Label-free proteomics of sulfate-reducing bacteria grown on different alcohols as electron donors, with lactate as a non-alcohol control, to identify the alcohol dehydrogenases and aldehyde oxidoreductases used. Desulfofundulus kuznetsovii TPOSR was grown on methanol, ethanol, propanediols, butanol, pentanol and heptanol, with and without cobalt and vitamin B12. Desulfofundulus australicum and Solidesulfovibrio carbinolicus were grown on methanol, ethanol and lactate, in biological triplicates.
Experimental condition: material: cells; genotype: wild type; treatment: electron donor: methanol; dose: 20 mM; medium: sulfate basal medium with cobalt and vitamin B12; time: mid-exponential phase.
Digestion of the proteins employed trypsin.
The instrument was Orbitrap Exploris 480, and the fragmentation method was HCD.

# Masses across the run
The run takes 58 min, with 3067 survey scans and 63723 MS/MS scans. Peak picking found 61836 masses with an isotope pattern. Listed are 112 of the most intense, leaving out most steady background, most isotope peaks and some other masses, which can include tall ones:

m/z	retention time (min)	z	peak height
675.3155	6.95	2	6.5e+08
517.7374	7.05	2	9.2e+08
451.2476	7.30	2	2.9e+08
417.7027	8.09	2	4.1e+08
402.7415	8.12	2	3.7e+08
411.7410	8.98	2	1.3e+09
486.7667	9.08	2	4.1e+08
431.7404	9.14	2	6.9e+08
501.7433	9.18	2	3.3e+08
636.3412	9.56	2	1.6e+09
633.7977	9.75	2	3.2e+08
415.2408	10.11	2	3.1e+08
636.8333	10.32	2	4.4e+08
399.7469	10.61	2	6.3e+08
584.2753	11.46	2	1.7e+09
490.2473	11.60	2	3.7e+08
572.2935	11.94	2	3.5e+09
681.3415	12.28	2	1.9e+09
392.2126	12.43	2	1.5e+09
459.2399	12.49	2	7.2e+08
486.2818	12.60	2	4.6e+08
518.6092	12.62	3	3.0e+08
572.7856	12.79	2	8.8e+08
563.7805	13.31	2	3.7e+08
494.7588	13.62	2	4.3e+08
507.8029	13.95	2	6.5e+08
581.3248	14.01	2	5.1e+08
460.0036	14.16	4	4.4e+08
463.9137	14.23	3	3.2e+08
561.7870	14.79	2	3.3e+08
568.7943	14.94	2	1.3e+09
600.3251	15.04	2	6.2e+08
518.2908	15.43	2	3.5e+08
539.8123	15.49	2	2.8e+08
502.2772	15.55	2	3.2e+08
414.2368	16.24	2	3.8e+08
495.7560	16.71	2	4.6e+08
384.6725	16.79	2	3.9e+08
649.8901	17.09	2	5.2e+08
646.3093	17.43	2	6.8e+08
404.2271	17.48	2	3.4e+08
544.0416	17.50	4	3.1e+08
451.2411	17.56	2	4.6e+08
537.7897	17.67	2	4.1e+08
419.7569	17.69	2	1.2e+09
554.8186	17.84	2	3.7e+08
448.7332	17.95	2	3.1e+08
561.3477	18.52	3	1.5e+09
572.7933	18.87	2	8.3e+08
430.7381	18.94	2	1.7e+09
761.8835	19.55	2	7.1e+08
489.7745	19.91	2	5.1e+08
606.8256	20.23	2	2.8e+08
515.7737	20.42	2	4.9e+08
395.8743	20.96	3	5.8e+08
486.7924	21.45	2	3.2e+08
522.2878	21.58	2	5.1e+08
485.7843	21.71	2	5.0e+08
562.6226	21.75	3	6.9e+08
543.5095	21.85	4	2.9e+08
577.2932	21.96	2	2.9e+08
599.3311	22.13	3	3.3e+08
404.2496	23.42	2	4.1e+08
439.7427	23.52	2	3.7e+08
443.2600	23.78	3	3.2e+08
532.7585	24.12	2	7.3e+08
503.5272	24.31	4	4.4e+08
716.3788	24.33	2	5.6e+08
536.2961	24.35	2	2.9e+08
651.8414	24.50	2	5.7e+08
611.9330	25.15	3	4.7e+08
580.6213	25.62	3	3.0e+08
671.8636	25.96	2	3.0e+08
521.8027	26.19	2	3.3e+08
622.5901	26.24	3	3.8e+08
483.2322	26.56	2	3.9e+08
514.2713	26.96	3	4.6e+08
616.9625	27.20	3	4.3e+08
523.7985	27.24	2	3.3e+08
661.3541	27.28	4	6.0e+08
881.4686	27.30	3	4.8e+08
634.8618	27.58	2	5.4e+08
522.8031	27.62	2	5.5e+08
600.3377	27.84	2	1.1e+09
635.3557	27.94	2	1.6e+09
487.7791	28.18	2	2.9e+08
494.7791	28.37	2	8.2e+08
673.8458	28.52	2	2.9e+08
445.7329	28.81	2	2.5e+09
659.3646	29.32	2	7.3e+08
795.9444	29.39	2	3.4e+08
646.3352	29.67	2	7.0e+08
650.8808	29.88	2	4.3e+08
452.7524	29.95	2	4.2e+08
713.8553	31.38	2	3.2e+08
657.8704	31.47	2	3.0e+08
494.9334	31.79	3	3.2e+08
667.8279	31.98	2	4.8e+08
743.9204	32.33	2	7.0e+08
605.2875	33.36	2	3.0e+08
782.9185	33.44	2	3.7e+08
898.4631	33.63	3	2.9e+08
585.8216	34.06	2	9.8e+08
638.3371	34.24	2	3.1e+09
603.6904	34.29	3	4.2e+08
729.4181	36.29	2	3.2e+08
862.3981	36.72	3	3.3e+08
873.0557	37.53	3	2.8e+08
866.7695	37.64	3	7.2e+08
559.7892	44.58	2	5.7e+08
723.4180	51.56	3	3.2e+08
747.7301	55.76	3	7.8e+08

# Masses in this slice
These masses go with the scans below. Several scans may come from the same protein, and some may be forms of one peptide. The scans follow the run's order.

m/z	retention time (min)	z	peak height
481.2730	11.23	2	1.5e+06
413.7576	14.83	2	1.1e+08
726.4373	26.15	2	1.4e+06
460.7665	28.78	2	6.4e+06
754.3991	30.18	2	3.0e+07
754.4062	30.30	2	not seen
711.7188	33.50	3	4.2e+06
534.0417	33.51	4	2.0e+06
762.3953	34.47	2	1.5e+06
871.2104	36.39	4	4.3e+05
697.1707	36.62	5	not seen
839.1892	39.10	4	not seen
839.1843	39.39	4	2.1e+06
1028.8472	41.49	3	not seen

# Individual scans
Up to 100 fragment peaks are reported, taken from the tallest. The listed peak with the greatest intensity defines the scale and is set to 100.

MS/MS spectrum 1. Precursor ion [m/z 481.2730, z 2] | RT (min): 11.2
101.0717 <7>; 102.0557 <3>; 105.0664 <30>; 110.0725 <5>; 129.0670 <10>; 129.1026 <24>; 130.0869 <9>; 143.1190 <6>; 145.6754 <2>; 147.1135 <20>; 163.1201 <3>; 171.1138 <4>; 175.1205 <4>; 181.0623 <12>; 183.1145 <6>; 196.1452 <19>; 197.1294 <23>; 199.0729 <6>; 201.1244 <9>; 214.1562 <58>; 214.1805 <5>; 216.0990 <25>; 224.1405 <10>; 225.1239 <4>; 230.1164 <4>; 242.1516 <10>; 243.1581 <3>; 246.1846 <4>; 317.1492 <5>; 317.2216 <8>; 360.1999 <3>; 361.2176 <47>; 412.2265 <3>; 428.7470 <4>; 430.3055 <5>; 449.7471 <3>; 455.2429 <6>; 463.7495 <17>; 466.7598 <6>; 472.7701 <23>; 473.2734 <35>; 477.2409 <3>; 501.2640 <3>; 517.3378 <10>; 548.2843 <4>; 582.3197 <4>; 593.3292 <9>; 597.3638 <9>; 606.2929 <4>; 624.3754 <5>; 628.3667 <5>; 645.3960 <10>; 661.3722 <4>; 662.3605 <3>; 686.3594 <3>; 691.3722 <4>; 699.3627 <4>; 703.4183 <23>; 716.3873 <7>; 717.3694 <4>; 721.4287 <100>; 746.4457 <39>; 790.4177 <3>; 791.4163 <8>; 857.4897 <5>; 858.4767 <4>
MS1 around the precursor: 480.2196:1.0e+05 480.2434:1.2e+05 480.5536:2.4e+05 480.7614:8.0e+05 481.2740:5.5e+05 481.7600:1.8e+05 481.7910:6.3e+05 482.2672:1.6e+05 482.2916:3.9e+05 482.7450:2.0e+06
ID: SQTQSLAVK - 0.99
Protein: Large ribosomal subunit protein bL25 (rplY, A0A4P6HIM1, Solidesulfovibrio carbinolicus)
What each peak is: 746.45 -> y7, 216.10 -> b2, 129.10 -> y1-H2O, 147.11 -> y1, 645.40 -> y6, 517.34 -> y5, 130.09 -> y1-NH3, 317.22 -> y3, 101.07 -> immonium Q, 199.07 -> b2-NH3, 628.37 -> y6-NH3, 317.15 -> b3, 430.31 -> y4, 857.49 -> y8-NH3, 428.75 -> y8-H2O^2+, 246.18 -> y2

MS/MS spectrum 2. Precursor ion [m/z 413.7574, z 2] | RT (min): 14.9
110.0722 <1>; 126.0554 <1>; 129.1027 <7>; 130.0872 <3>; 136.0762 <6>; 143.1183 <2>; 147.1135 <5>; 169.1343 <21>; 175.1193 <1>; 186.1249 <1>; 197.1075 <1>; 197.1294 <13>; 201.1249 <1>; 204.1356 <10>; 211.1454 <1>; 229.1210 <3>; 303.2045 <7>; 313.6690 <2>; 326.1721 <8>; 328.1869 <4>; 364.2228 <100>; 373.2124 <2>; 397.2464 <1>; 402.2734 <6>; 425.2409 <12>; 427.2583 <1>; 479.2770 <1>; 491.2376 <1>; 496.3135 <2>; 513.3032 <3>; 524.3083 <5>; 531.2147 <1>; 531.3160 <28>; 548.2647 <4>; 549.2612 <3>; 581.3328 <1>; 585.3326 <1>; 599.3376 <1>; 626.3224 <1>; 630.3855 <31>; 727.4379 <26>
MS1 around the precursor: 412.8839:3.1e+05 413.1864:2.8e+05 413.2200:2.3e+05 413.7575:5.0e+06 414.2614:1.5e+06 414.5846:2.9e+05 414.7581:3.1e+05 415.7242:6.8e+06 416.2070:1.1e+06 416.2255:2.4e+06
ID: VPVEVVGK - 0.99
Protein: Large ribosomal subunit protein bL25 (rplY, A0A4P6HIM1, Solidesulfovibrio carbinolicus)
What each peak is: 364.22 -> y7^2+, 630.39 -> y6, 531.32 -> y5, 727.44 -> y7, 169.13 -> a2, 197.13 -> b2, 425.24 -> b4, 204.14 -> y2, 326.17 -> internal PVE, 303.20 -> y3, 129.10 -> y1-H2O, 402.27 -> y4, 147.11 -> y1, 524.31 -> b5, 328.19 -> internal VEV, 229.12 -> internal VE, 130.09 -> y1-NH3, 513.30 -> y5-H2O, 496.31 -> a5, 201.12 -> internal VE-CO, 186.12 -> y2-H2O, 397.25 -> a4, 581.33 -> internal PVEVVG, 427.26 -> internal VEVV

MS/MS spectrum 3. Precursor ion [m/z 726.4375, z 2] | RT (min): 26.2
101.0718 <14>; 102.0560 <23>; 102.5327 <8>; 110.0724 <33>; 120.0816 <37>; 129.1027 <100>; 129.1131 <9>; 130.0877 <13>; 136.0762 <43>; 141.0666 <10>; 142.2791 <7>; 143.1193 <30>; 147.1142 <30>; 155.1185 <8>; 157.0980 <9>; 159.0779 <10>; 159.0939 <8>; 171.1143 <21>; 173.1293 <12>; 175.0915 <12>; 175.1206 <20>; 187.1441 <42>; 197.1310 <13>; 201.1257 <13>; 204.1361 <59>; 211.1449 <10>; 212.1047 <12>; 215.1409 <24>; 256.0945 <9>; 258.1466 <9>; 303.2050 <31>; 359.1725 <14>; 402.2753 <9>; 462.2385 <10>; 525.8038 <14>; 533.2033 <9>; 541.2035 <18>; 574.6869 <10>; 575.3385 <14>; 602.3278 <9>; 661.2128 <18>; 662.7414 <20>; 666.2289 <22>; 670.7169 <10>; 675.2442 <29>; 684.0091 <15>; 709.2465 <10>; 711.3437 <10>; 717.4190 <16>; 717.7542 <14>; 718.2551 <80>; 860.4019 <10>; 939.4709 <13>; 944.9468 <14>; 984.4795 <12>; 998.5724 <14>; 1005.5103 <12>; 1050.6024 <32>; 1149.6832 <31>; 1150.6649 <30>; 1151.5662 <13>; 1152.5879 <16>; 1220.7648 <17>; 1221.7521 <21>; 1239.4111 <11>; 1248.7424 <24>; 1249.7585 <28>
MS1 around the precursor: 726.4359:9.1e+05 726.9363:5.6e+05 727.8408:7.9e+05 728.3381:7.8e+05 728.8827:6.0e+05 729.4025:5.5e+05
Relative to scan 2, the neutral mass is about 625.36 Da heavier. Recurring here: that scan's y1, y2, y3 and y4. Moved by the same mass: scan 2's b4 to 1050.60 (b9 here), b5 to 1149.68 (b10 here).
ID: EIQVRVPVEVVGK - 0.90
Protein: Large ribosomal subunit protein bL25 (rplY, A0A4P6HIM1, Solidesulfovibrio carbinolicus)
What each peak is: 129.10 -> y1-H2O, 204.14 -> y2, 1050.60 -> b9, 1149.68 -> b10, 303.21 -> y3, 147.11 -> y1, 1248.74 -> b11, 215.14 -> a2, 102.06 -> a1, 101.07 -> immonium Q, 525.80 -> b9^2+, 575.34 -> b10^2+, 130.09 -> y1-NH3, 402.28 -> y4, 129.11 -> immonium R

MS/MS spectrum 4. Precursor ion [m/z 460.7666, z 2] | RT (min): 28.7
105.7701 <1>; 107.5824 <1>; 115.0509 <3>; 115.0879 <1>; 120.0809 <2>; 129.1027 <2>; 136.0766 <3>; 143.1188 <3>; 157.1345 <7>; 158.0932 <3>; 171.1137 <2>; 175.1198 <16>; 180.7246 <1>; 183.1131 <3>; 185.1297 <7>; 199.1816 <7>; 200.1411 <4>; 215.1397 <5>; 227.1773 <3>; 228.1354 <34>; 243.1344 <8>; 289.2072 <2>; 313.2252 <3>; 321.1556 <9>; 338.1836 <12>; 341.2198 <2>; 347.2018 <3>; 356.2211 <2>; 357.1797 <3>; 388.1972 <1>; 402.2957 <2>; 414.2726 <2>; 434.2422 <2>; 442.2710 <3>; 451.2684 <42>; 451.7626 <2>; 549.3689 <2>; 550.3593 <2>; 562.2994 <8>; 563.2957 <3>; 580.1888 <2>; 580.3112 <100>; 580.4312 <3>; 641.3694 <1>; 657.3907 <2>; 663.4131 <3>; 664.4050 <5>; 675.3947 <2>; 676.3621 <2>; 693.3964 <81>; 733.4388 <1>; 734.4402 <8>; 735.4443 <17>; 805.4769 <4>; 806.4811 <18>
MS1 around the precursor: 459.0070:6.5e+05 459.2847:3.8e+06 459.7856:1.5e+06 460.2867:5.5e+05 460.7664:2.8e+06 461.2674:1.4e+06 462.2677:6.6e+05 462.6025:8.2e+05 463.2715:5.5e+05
ID: GGLLEIYR - 0.99
Protein: Large ribosomal subunit protein bL25 (rplY, A0A4P6HIM1, Solidesulfovibrio carbinolicus)
What each peak is: 580.31 -> y4, 693.40 -> y5, 451.27 -> y3, 228.14 -> b3, 806.48 -> y6, 175.12 -> y1, 338.18 -> y2, 321.16 -> y2-NH3, 562.30 -> y4-H2O, 243.13 -> internal LE, 199.18 -> internal LL-CO, 215.14 -> internal LE-CO, 200.14 -> a3, 143.12 -> internal GL-CO, 136.08 -> immonium Y, 227.18 -> internal LL, 313.23 -> a4, 158.09 -> y1-NH3, 115.05 -> b2, 347.20 -> y5^2+, 341.22 -> b4, 356.22 -> internal LLE, 434.24 -> y3-NH3, 451.76 -> parent-H2O^2+, 171.11 -> internal GL

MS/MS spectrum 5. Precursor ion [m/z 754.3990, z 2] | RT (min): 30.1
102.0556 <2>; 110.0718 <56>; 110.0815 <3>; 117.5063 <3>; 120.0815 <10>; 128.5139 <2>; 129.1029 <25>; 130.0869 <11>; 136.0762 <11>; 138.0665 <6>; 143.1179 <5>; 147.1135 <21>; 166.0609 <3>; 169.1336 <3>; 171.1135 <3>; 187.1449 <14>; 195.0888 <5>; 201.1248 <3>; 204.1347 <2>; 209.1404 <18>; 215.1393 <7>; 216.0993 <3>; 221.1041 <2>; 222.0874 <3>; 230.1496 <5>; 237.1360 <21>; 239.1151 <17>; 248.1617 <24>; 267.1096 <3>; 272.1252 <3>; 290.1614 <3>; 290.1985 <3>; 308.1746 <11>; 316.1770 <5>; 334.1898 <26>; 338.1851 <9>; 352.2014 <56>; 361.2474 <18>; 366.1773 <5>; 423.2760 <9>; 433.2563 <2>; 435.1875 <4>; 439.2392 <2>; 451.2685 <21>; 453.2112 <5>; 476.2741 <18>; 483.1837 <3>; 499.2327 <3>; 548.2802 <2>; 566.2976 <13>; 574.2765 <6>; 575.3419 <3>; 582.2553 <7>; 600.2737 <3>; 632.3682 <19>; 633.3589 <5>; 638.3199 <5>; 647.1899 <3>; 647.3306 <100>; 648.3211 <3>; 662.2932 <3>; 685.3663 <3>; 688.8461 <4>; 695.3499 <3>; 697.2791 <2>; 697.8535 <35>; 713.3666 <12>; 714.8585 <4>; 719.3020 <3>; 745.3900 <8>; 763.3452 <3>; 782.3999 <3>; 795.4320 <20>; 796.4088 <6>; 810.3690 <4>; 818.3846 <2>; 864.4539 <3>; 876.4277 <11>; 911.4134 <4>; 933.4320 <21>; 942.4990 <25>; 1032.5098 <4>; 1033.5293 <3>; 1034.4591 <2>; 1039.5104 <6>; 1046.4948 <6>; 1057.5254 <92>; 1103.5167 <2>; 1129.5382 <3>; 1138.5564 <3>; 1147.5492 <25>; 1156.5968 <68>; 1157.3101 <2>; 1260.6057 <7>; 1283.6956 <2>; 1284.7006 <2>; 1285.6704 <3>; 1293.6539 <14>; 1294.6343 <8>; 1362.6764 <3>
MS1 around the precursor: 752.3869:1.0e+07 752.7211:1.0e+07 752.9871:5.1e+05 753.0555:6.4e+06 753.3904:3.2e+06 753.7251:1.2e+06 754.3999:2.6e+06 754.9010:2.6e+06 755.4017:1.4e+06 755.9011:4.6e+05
ID: ITHVDFYGVDLTK - 0.99
Protein: Large ribosomal subunit protein bL25 (rplY, A0A4P6HIM1, Solidesulfovibrio carbinolicus)
What each peak is: 647.33 -> y11^2+, 1057.53 -> y9, 1156.60 -> y10, 352.20 -> b3, 110.07 -> immonium H, 697.85 -> y12^2+, 334.19 -> b3-H2O, 129.10 -> y1-H2O, 1147.55 -> b10, 942.50 -> y8, 248.16 -> y2, 147.11 -> y1, 237.14 -> internal HV, 451.27 -> b4, 795.43 -> y7, 632.37 -> y6, 476.27 -> y4, 209.14 -> internal HV-CO, 361.25 -> y3, 239.12 -> internal TH, 187.14 -> a2, 1293.65 -> y11, 566.30 -> b5, 713.37 -> b6, 308.17 -> y6-NH3^2+, 876.43 -> b7, 130.09 -> y1-NH3, 136.08 -> immonium Y, 120.08 -> immonium F, 423.28 -> a4, 338.19 -> internal THV, 745.39 -> parent-H2O^2+, 215.14 -> b2, 1039.51 -> y9-H2O, 574.28 -> b10^2+, 453.21 -> internal THVD, 638.32 -> y11-H2O^2+, 230.15 -> y2-H2O, 688.85 -> y12-H2O^2+, 435.19 -> internal YGVD, 1032.51 -> b9, 575.34 -> y5, 1129.54 -> b10-H2O, 272.13 -> internal GVD, 499.23 -> internal HVDF, 695.35 -> b6-H2O, 685.37 -> a6, 433.26 -> b4-H2O, 548.28 -> b5-H2O, 221.10 -> internal TH-H2O

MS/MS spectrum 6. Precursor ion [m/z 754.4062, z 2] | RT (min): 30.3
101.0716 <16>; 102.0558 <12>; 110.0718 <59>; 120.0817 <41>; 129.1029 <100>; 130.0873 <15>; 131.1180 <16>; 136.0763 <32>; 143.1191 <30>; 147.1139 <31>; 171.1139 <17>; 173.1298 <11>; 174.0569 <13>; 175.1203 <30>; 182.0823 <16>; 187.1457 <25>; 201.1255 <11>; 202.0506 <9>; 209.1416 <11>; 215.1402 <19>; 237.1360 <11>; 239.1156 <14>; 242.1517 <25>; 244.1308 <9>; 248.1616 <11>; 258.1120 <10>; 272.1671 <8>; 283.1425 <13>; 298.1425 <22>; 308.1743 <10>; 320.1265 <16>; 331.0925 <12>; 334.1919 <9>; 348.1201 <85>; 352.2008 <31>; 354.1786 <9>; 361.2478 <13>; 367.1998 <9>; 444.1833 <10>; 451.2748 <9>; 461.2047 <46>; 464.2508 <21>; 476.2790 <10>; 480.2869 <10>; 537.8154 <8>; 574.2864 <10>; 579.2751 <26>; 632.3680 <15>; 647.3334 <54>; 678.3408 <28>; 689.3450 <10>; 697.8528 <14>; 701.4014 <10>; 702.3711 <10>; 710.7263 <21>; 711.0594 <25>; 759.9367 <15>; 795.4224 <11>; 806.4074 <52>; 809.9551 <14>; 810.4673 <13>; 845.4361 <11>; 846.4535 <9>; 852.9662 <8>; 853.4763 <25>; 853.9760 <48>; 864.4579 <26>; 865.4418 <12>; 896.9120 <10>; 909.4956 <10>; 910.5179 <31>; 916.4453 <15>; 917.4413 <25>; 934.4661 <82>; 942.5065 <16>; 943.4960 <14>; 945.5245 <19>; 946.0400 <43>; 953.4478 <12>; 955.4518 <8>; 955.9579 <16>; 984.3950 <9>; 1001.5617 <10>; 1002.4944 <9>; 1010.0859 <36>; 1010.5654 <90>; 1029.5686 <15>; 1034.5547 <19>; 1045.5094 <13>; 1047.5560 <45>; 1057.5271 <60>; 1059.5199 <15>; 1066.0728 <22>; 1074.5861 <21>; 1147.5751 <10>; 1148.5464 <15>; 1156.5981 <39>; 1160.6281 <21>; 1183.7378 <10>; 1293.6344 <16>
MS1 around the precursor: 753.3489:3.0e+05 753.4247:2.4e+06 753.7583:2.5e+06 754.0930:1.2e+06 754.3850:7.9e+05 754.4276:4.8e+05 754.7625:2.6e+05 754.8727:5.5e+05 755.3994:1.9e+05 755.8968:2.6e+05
Same precursor as scan 5 and at about the same time. The peaks in common include scan 5's y4, y6, y7, y8, y9, y10, y11^2+ and y12^2+.
ID: ITHVDFYGVDLTK - 0.90
Protein: Large ribosomal subunit protein bL25 (rplY, A0A4P6HIM1, Solidesulfovibrio carbinolicus)
What each peak is: 129.10 -> y1-H2O, 1057.53 -> y9, 110.07 -> immonium H, 647.33 -> y11^2+, 120.08 -> immonium F, 1156.60 -> y10, 136.08 -> immonium Y, 352.20 -> b3, 147.11 -> y1, 187.15 -> a2, 215.14 -> b2, 942.51 -> y8, 130.09 -> y1-NH3, 632.37 -> y6, 697.85 -> y12^2+, 361.25 -> y3, 248.16 -> y2, 795.42 -> y7, 476.28 -> y4, 308.17 -> y6-NH3^2+, 574.29 -> b10^2+, 689.35 -> y12-NH3^2+, 334.19 -> b3-H2O, 451.27 -> b4

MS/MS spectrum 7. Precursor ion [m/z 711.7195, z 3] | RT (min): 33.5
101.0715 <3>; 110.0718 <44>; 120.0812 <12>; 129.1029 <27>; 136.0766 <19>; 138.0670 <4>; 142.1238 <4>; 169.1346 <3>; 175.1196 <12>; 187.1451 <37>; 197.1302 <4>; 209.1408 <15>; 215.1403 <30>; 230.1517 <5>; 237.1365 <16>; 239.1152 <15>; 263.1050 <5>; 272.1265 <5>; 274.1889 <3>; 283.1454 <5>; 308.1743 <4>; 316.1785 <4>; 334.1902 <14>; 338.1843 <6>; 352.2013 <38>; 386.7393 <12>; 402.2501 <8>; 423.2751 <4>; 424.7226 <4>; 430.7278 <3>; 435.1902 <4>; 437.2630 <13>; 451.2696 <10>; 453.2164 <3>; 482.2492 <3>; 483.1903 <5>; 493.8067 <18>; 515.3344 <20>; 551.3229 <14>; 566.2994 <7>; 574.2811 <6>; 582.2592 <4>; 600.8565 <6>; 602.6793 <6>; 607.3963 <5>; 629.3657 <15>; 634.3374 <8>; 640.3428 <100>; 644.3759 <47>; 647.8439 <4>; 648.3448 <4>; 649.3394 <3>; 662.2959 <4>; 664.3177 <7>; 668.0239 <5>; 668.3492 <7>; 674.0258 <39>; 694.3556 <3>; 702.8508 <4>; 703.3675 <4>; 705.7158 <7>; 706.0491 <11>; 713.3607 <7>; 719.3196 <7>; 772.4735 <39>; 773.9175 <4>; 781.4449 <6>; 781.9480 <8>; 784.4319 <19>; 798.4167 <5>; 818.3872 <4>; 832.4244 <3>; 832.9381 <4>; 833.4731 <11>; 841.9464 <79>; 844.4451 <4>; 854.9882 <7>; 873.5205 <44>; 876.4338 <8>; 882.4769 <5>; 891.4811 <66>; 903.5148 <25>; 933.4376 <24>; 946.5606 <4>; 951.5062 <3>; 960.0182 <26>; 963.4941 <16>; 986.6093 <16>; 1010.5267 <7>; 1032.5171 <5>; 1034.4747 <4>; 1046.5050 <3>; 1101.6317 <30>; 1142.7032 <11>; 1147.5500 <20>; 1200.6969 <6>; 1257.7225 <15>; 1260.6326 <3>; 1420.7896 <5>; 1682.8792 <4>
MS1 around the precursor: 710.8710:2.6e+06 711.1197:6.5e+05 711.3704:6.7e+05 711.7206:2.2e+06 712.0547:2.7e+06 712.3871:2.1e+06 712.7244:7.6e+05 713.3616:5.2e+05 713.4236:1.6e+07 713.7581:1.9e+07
Against scan 6, this peptide measures about 625.34 Da heavier. Recurring here: scan 6's b2, b3, b4 and b10^2+. Shifted by that mass: scan 6's y2 to 873.52 (y7 here), y3 to 986.61 (y8 here), y4 to 1101.63 (y9 here), y6 to 1257.72 (y11 here), y7 to 1420.79 (y12 here).
ID: ITHVDFYGVDLTKEIQVR - 0.99
Protein: Large ribosomal subunit protein bL25 (rplY, A0A4P6HIM1, Solidesulfovibrio carbinolicus)
What each peak is: 640.34 -> y16^3+, 841.95 -> y14^2+, 891.48 -> y15^2+, 644.38 -> y5, 873.52 -> y7, 110.07 -> immonium H, 772.47 -> y6, 674.03 -> y17^3+, 352.20 -> b3, 187.15 -> a2, 1101.63 -> y9, 215.14 -> b2, 960.02 -> y16^2+, 1147.55 -> b10, 515.33 -> y4, 136.08 -> immonium Y, 784.43 -> y13^2+, 493.81 -> y8^2+, 237.14 -> internal HV, 986.61 -> y8, 1257.72 -> y11, 239.12 -> internal TH, 629.37 -> y11^2+, 209.14 -> internal HV-CO, 334.19 -> b3-H2O, 551.32 -> y9^2+, 437.26 -> y7^2+, 120.08 -> immonium F, 175.12 -> y1, 386.74 -> y6^2+, 706.05 -> parent-NH3^3+, 451.27 -> b4, 402.25 -> y3, 876.43 -> b7, 566.30 -> b5, 1010.53 -> y17^2+, 713.36 -> b6, 705.72 -> parent-H2O^3+, 574.28 -> b10^2+, 338.18 -> internal THV, 1200.70 -> y10, 600.86 -> y10^2+, 230.15 -> internal TK, 483.19 -> internal DFYG, 1032.52 -> b9, 1420.79 -> y12, 272.13 -> internal GVD, 882.48 -> y15-H2O^2+, 263.11 -> internal DF, 435.19 -> internal YGVD, 423.28 -> a4, 832.94 -> y14-H2O^2+, 1682.88 -> y14, 197.13 -> b2-H2O, 1260.63 -> b11, 274.19 -> y2, 101.07 -> immonium Q, 951.51 -> y16-NH3^2+

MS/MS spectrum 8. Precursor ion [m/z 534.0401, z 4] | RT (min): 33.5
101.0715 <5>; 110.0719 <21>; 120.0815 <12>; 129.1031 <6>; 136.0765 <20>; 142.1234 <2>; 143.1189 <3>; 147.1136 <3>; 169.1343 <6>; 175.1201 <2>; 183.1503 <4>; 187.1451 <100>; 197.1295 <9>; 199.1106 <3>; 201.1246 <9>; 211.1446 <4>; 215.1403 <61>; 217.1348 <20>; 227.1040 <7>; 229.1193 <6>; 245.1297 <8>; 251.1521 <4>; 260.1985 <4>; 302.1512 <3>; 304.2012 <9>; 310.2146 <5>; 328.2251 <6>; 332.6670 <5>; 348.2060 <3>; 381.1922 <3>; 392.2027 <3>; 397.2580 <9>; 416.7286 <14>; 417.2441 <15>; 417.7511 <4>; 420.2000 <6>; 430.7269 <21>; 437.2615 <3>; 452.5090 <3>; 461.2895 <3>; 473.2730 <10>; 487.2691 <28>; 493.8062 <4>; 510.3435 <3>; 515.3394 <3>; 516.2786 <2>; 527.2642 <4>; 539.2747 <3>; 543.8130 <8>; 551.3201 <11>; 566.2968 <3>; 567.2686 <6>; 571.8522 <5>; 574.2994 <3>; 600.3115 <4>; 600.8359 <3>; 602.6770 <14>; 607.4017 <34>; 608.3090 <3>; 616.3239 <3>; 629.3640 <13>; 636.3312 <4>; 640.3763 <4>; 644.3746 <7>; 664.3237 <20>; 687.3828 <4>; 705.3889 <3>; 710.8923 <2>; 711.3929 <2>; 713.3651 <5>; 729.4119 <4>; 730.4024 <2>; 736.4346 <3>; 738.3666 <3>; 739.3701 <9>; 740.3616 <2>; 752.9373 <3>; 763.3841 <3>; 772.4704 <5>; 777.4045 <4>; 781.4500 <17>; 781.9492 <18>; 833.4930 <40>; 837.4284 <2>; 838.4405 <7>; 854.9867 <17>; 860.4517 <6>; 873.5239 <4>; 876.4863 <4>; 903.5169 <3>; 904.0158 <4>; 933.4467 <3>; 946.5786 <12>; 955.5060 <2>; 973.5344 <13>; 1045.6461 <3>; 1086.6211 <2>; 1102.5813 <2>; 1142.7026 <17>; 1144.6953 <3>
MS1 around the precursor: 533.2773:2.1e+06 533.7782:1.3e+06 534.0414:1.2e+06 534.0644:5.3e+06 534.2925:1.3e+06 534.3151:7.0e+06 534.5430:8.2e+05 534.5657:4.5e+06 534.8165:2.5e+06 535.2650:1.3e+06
Same neutral mass as scan 7, in a different charge state and at about the same time. Recurring here: scan 7's y1, y5, y6, y7, y7^2+, y8^2+, y9^2+ and y11^2+.
ID: ITHVDFYGVDLTKEIQVR - 0.99
Protein: Large ribosomal subunit protein bL25 (rplY, A0A4P6HIM1, Solidesulfovibrio carbinolicus)
What each peak is: 187.15 -> a2, 215.14 -> b2, 110.07 -> immonium H, 136.08 -> immonium Y, 217.13 -> b4-H2O^2+, 629.36 -> y11^2+, 120.08 -> immonium F, 551.32 -> y9^2+, 197.13 -> b2-H2O, 644.37 -> y5, 101.07 -> immonium Q, 713.37 -> b6, 772.47 -> y6, 873.52 -> y7, 493.81 -> y8^2+, 437.26 -> y7^2+, 566.30 -> b5, 933.45 -> b8, 711.39 -> y12^2+ isotope, 710.89 -> y12^2+, 175.12 -> y1
Probably co-isolated: TILPFGPQHPVLPEPLHLK (4+, m/z 534.06): 147.11 -> y1, 260.20 -> y2, 328.23 -> b3, 397.26 -> y3, 510.34 -> y4, 736.43 -> y6, 833.49 -> y7, 946.58 -> y8, 1045.65 -> y9, 1142.70 -> y10

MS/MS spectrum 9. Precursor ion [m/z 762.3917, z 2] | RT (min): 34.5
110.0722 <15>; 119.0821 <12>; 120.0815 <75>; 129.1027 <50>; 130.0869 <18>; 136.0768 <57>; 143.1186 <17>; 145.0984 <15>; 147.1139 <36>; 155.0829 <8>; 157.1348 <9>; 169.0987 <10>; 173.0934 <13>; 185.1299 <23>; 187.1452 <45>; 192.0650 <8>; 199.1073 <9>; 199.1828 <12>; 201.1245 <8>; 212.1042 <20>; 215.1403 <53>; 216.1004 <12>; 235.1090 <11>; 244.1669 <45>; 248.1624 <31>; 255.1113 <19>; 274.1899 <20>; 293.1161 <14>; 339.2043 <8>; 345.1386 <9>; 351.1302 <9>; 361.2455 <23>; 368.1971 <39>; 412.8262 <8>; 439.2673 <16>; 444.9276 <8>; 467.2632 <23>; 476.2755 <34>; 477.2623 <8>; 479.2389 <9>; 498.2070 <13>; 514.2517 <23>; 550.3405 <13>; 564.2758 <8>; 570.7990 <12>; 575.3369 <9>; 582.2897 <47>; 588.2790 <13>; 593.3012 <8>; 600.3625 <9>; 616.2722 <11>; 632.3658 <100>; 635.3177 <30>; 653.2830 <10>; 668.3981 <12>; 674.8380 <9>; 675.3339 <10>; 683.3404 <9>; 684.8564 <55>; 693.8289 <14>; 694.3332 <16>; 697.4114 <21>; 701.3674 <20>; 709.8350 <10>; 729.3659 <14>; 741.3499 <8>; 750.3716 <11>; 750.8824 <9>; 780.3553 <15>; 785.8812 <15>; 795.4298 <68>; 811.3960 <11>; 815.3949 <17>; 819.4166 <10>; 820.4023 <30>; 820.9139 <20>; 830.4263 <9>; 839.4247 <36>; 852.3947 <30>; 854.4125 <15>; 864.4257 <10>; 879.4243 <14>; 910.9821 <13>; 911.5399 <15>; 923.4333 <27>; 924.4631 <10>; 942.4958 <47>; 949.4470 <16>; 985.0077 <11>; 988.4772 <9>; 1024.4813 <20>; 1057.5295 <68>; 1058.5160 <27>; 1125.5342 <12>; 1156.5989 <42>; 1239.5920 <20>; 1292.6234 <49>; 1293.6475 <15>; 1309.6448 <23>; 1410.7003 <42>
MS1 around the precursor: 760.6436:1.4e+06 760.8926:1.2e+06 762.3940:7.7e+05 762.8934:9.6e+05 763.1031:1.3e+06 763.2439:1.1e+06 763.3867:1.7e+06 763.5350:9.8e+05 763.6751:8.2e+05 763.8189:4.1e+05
Compared with scan 6, the neutral mass is about 15.97 Da heavier. Shared peaks include that scan's y2, y3, y4, y6, y7, y8, y9 and y10.
ID: ITH[+15.9949]VDFYGVDLTK - 0.90
Protein: Large ribosomal subunit protein bL25 (rplY, A0A4P6HIM1, Solidesulfovibrio carbinolicus)
What each peak is: 632.37 -> y6, 120.08 -> immonium F, 795.43 -> y7, 1057.53 -> y9, 136.08 -> immonium Y, 215.14 -> b2, 129.10 -> y1-H2O, 1292.62 -> y11-NH3, 942.50 -> y8, 582.29 -> b5, 187.15 -> a2, 1410.70 -> y12, 1156.60 -> y10, 368.20 -> b3, 147.11 -> y1, 476.28 -> y4, 248.16 -> y2, 1309.64 -> y11, 361.25 -> y3, 467.26 -> b4, 701.37 -> a6, 255.11 -> internal TH[+15.9949], 130.09 -> y1-NH3, 439.27 -> a4, 949.45 -> b8, 110.07 -> immonium H, 729.37 -> b6, 575.34 -> y5, 564.28 -> b5-H2O

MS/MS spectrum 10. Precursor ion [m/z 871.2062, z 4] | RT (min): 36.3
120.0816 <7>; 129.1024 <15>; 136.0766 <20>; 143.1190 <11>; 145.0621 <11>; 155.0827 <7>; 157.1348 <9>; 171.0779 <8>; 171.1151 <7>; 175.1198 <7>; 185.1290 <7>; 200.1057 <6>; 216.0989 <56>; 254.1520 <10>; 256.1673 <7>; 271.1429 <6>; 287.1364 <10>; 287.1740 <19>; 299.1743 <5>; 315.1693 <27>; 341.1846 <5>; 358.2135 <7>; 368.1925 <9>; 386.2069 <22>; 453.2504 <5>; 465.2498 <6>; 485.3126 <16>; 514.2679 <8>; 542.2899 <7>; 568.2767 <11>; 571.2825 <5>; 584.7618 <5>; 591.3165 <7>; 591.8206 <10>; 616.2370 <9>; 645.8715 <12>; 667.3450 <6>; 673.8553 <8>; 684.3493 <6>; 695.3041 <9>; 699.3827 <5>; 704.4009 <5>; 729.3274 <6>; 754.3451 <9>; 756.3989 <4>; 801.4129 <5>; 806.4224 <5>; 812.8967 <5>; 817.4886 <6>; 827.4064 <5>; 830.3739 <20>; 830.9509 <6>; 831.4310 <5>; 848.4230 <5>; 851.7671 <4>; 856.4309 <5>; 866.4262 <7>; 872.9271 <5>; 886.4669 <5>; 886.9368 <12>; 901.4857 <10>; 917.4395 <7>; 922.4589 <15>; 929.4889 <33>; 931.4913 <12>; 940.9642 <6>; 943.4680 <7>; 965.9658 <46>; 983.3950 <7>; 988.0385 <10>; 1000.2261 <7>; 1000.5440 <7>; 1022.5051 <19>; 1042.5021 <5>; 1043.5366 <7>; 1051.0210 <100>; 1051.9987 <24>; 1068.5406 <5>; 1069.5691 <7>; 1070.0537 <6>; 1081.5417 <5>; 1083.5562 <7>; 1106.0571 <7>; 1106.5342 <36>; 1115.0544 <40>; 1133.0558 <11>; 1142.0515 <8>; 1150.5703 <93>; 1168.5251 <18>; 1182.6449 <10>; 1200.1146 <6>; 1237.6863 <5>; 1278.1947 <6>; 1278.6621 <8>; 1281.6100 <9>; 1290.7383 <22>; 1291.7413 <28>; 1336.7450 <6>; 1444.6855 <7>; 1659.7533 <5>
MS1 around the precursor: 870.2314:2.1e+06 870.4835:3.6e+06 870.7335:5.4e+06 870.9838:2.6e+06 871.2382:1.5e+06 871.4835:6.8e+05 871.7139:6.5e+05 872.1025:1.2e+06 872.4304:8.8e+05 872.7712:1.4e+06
ID: KLRADDMVPGVYYDAQGVNVPVMVEHLPLQK - 0.60
Protein: Large ribosomal subunit protein bL25 (rplY, A0A4P6HIM1, Solidesulfovibrio carbinolicus), if the peptide is right
What each peak is: 1150.57 -> y20^2+, 929.49 -> b8, 1291.74 -> y11 isotope, 1290.74 -> y11, 136.08 -> immonium Y, 485.31 -> y4, 129.10 -> y1-H2O, 645.87 -> y11^2+, 591.82 -> b11^2+, 1182.64 -> b11, 254.15 -> internal VPG, 695.30 -> internal PGVYYD, 542.29 -> b10^2+, 1083.56 -> b10, 465.25 -> b8^2+, 1200.11 -> y21^2+, 271.14 -> internal GVN, 341.18 -> b6-H2O^2+, 699.38 -> b6, 851.77 -> y23^3+

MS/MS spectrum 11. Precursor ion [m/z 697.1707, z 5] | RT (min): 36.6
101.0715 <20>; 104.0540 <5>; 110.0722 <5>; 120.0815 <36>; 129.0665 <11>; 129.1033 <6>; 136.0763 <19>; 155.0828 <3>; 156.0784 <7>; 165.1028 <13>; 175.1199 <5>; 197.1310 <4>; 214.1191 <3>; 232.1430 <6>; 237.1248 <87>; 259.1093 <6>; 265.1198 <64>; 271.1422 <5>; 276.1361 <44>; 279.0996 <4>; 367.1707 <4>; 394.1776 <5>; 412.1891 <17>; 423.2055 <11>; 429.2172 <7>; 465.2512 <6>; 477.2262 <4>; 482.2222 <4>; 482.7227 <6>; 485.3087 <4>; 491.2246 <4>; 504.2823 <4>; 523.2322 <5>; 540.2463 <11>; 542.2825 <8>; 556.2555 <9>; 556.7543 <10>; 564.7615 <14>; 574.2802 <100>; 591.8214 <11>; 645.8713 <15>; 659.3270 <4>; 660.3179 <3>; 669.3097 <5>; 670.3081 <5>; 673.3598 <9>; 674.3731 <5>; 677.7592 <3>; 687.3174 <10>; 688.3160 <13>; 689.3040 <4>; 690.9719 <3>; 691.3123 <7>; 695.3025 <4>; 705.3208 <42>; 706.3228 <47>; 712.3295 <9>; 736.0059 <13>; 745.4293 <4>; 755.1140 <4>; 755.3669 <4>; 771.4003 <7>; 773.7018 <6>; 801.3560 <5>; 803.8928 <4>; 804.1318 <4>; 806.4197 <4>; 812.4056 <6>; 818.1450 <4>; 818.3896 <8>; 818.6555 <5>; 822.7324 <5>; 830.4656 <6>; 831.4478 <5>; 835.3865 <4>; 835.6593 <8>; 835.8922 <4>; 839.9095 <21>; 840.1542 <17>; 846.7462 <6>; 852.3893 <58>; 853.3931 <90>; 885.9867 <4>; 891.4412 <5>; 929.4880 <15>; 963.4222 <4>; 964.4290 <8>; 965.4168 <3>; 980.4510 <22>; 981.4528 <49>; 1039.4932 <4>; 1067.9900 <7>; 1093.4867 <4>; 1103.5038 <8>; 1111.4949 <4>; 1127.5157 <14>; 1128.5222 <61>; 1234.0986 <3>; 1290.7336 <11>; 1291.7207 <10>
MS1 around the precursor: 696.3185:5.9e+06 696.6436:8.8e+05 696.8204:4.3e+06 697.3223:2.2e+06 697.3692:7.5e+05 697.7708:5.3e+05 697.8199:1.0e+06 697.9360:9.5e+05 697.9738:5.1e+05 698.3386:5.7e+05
ID: KLRADDMVPGVYYDAQGVNVPVMVEHLPLQK - 0.90
Protein: Large ribosomal subunit protein bL25 (rplY, A0A4P6HIM1, Solidesulfovibrio carbinolicus)
What each peak is: 101.07 -> immonium Q, 136.08 -> immonium Y, 929.49 -> b8, 645.87 -> y11^2+, 1290.73 -> y11, 591.82 -> b11^2+, 673.36 -> b12^2+, 542.28 -> b10^2+, 812.41 -> b14^2+, 465.25 -> b8^2+, 830.47 -> y15^2+, 129.10 -> y1-H2O, 110.07 -> immonium H, 104.05 -> immonium M, 803.89 -> b14-NH3^2+, 885.99 -> y16-NH3^2+, 485.31 -> y4, 660.32 -> b18^3+
Probably co-isolated: TYFQFMPNMGR (2+, m/z 696.32): 175.12 -> y1, 232.14 -> y2, 265.12 -> b2, 412.19 -> b3, 477.23 -> y4, 540.25 -> b4, 574.28 -> y5, 687.32 -> b5, 705.32 -> y6, 852.39 -> y7, 980.45 -> y8, 1127.52 -> y9

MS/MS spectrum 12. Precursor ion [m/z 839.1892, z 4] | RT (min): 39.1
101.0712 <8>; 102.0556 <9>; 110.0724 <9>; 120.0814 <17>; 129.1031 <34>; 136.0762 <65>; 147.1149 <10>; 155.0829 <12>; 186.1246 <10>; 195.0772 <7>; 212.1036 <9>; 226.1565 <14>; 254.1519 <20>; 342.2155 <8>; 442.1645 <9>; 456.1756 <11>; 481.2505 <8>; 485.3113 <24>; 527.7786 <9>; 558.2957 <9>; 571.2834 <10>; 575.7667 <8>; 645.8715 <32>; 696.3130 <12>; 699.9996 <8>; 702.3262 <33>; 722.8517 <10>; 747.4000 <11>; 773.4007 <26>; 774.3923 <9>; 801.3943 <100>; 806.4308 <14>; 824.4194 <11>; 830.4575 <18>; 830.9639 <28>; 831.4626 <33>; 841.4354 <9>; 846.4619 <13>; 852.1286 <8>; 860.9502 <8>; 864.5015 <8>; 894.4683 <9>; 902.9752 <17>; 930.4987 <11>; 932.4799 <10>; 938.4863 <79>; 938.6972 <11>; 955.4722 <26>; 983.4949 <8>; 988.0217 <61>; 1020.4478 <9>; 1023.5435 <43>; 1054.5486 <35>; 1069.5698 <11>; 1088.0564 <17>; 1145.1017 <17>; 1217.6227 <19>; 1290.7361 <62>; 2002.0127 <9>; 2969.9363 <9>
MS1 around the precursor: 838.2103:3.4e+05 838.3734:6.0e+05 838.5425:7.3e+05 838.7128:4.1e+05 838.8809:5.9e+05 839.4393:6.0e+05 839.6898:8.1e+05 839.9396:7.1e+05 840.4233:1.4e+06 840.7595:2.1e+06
Relative to scan 11, this peptide measures about 128.09 Da lighter. Shared peaks include scan 11's y4, y11, y11^2+ and y15^2+. Moved by the same mass, divided by the ion's charge: scan 11's b8 to 801.39 (b7 here), b11^2+ to 527.78 (b10^2+ here).
ID: LRADDMVPGVYYDAQGVNVPVMVEHLPLQK - 0.90
Protein: Large ribosomal subunit protein bL25 (rplY, A0A4P6HIM1, Solidesulfovibrio carbinolicus)
What each peak is: 801.39 -> b7, 136.08 -> immonium Y, 1290.74 -> y11, 1054.55 -> b10, 129.10 -> y1-H2O, 702.33 -> b6, 831.46 -> y15^2+ 2nd isotope, 645.87 -> y11^2+, 830.96 -> y15^2+ isotope, 955.47 -> b9, 773.40 -> a7, 485.31 -> y4, 254.15 -> internal VPG, 1217.62 -> b11, 830.46 -> y15^2+, 571.28 -> b5, 147.11 -> y1, 527.78 -> b10^2+, 442.16 -> internal YYD, 102.06 -> immonium E, 110.07 -> immonium H, 864.50 -> y7, 101.07 -> immonium Q

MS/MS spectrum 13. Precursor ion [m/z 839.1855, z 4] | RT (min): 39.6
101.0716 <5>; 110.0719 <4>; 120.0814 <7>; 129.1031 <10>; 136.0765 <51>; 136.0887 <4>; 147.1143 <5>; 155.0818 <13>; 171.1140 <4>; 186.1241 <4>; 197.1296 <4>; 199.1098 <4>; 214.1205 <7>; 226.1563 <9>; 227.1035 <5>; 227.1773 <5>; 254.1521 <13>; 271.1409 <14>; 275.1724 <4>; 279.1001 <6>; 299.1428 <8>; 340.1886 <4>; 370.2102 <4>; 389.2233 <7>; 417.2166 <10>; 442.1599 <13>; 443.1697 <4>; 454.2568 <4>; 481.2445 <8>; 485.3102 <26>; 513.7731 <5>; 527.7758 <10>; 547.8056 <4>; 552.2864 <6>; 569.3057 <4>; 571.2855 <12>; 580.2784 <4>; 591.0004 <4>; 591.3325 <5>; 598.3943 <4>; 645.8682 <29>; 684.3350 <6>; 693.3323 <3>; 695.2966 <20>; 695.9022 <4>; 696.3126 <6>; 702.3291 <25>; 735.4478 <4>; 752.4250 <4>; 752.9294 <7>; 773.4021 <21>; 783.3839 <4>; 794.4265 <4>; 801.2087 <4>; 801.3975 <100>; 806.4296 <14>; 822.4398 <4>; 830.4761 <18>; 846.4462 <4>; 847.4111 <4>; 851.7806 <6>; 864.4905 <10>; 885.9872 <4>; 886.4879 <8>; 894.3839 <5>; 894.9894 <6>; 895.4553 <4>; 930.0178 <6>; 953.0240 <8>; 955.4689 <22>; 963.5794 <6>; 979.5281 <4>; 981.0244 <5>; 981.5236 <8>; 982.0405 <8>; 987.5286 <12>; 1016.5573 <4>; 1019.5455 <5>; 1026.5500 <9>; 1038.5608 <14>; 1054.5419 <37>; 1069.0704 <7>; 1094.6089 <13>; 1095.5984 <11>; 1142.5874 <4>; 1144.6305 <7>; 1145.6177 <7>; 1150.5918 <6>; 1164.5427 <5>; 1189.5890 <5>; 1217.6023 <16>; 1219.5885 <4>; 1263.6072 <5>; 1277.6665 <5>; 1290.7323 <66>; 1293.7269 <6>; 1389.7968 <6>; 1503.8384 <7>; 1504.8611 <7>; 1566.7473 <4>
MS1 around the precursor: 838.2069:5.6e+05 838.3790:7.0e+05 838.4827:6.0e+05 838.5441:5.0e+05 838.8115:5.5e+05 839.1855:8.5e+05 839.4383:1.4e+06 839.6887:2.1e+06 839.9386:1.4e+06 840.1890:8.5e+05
The same precursor as scan 12. The peaks in common include scan 12's b10^2+, b11, y1, y4, y7, y11, y11^2+ and y15^2+.
ID: LRADDMVPGVYYDAQGVNVPVMVEHLPLQK - 0.99
Protein: Large ribosomal subunit protein bL25 (rplY, A0A4P6HIM1, Solidesulfovibrio carbinolicus)
What each peak is: 801.40 -> b7, 1290.73 -> y11, 136.08 -> immonium Y, 1054.54 -> b10, 645.87 -> y11^2+, 485.31 -> y4, 702.33 -> b6, 955.47 -> b9, 773.40 -> a7, 830.48 -> y15^2+, 1217.60 -> b11, 271.14 -> internal GVN, 254.15 -> internal VPG, 1094.61 -> y9, 155.08 -> internal PG, 442.16 -> internal YYD, 571.29 -> b5, 987.53 -> y18^2+, 129.10 -> y1-H2O, 864.49 -> y7, 527.78 -> b10^2+, 417.22 -> internal PGVY, 1026.55 -> a10, 886.49 -> y16-NH3^2+ isotope, 752.93 -> y13^2+ isotope, 1069.07 -> y19^2+, 1503.84 -> y13, 214.12 -> internal VN, 851.78 -> y23^3+, 1150.59 -> y20^2+, 930.02 -> y17^2+, 279.10 -> internal YD, 963.58 -> y8, 1389.80 -> y12, 147.11 -> y1, 101.07 -> immonium Q, 598.39 -> y5, 580.28 -> internal PGVYY, 275.17 -> y2, 370.21 -> internal GVNV, 783.38 -> b7-H2O, 752.43 -> y13^2+, 110.07 -> immonium H, 885.99 -> y16-NH3^2+, 1566.75 -> b14, 197.13 -> internal VP, 735.45 -> y6, 547.81 -> y9^2+, 186.12 -> internal VN-CO

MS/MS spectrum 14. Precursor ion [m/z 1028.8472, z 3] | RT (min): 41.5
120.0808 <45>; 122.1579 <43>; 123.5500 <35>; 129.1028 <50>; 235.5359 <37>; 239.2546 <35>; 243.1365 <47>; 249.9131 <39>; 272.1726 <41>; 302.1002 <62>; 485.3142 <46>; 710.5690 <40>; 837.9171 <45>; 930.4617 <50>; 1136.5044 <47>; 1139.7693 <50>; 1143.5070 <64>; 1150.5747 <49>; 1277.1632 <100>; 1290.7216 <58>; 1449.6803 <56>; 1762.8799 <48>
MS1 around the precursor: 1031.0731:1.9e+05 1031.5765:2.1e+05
Relative to scan 13, the neutral mass is about 269.19 Da lighter. Shared peaks include that scan's y4, y11 and y20^2+. Shifted by that mass: scan 13's b5 to 302.10 (b3 here).
ID: ADDMVPGVYYDAQGVNVPVMVEHLPLQK - 0.60
Protein: Large ribosomal subunit protein bL25 (rplY, A0A4P6HIM1, Solidesulfovibrio carbinolicus), if the peptide is right
What each peak is: 1277.16 -> y23^2+, 302.10 -> b3, 1290.72 -> y11, 129.10 -> y1-H2O, 1150.57 -> y20^2+, 485.31 -> y4

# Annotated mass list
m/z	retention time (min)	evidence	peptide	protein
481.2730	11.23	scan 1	SQTQSLAVK	rplY
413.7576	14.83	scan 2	VPVEVVGK	rplY
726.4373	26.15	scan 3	EIQVRVPVEVVGK	rplY
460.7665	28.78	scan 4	GGLLEIYR	rplY
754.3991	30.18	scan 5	ITHVDFYGVDLTK	rplY
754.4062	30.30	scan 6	ITHVDFYGVDLTK	rplY
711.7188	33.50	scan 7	ITHVDFYGVDLTKEIQVR	rplY
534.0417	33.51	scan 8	ITHVDFYGVDLTKEIQVR	rplY
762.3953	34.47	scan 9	ITH[+15.9949]VDFYGVDLTK	rplY
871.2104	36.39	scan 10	KLRADDMVPGVYYDAQGVNVPVMVEHLPLQK (uncertain)	rplY, if the peptide is right
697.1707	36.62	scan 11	KLRADDMVPGVYYDAQGVNVPVMVEHLPLQK	rplY
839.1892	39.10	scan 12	LRADDMVPGVYYDAQGVNVPVMVEHLPLQK	rplY
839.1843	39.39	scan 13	LRADDMVPGVYYDAQGVNVPVMVEHLPLQK	rplY
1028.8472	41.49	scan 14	ADDMVPGVYYDAQGVNVPVMVEHLPLQK (uncertain)	rplY, if the peptide is right

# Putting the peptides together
- Scans 1, 2, 3, 4, 5, 6, 7, 8, 9, 11, 12 and 13: 8 peptides of Large ribosomal subunit protein bL25 (rplY, A0A4P6HIM1, Solidesulfovibrio carbinolicus). These scans cover residues 2-10, 22-52, 92-117 and 124-131 of its 196 residues. Scans 10 and 14 may belong here too.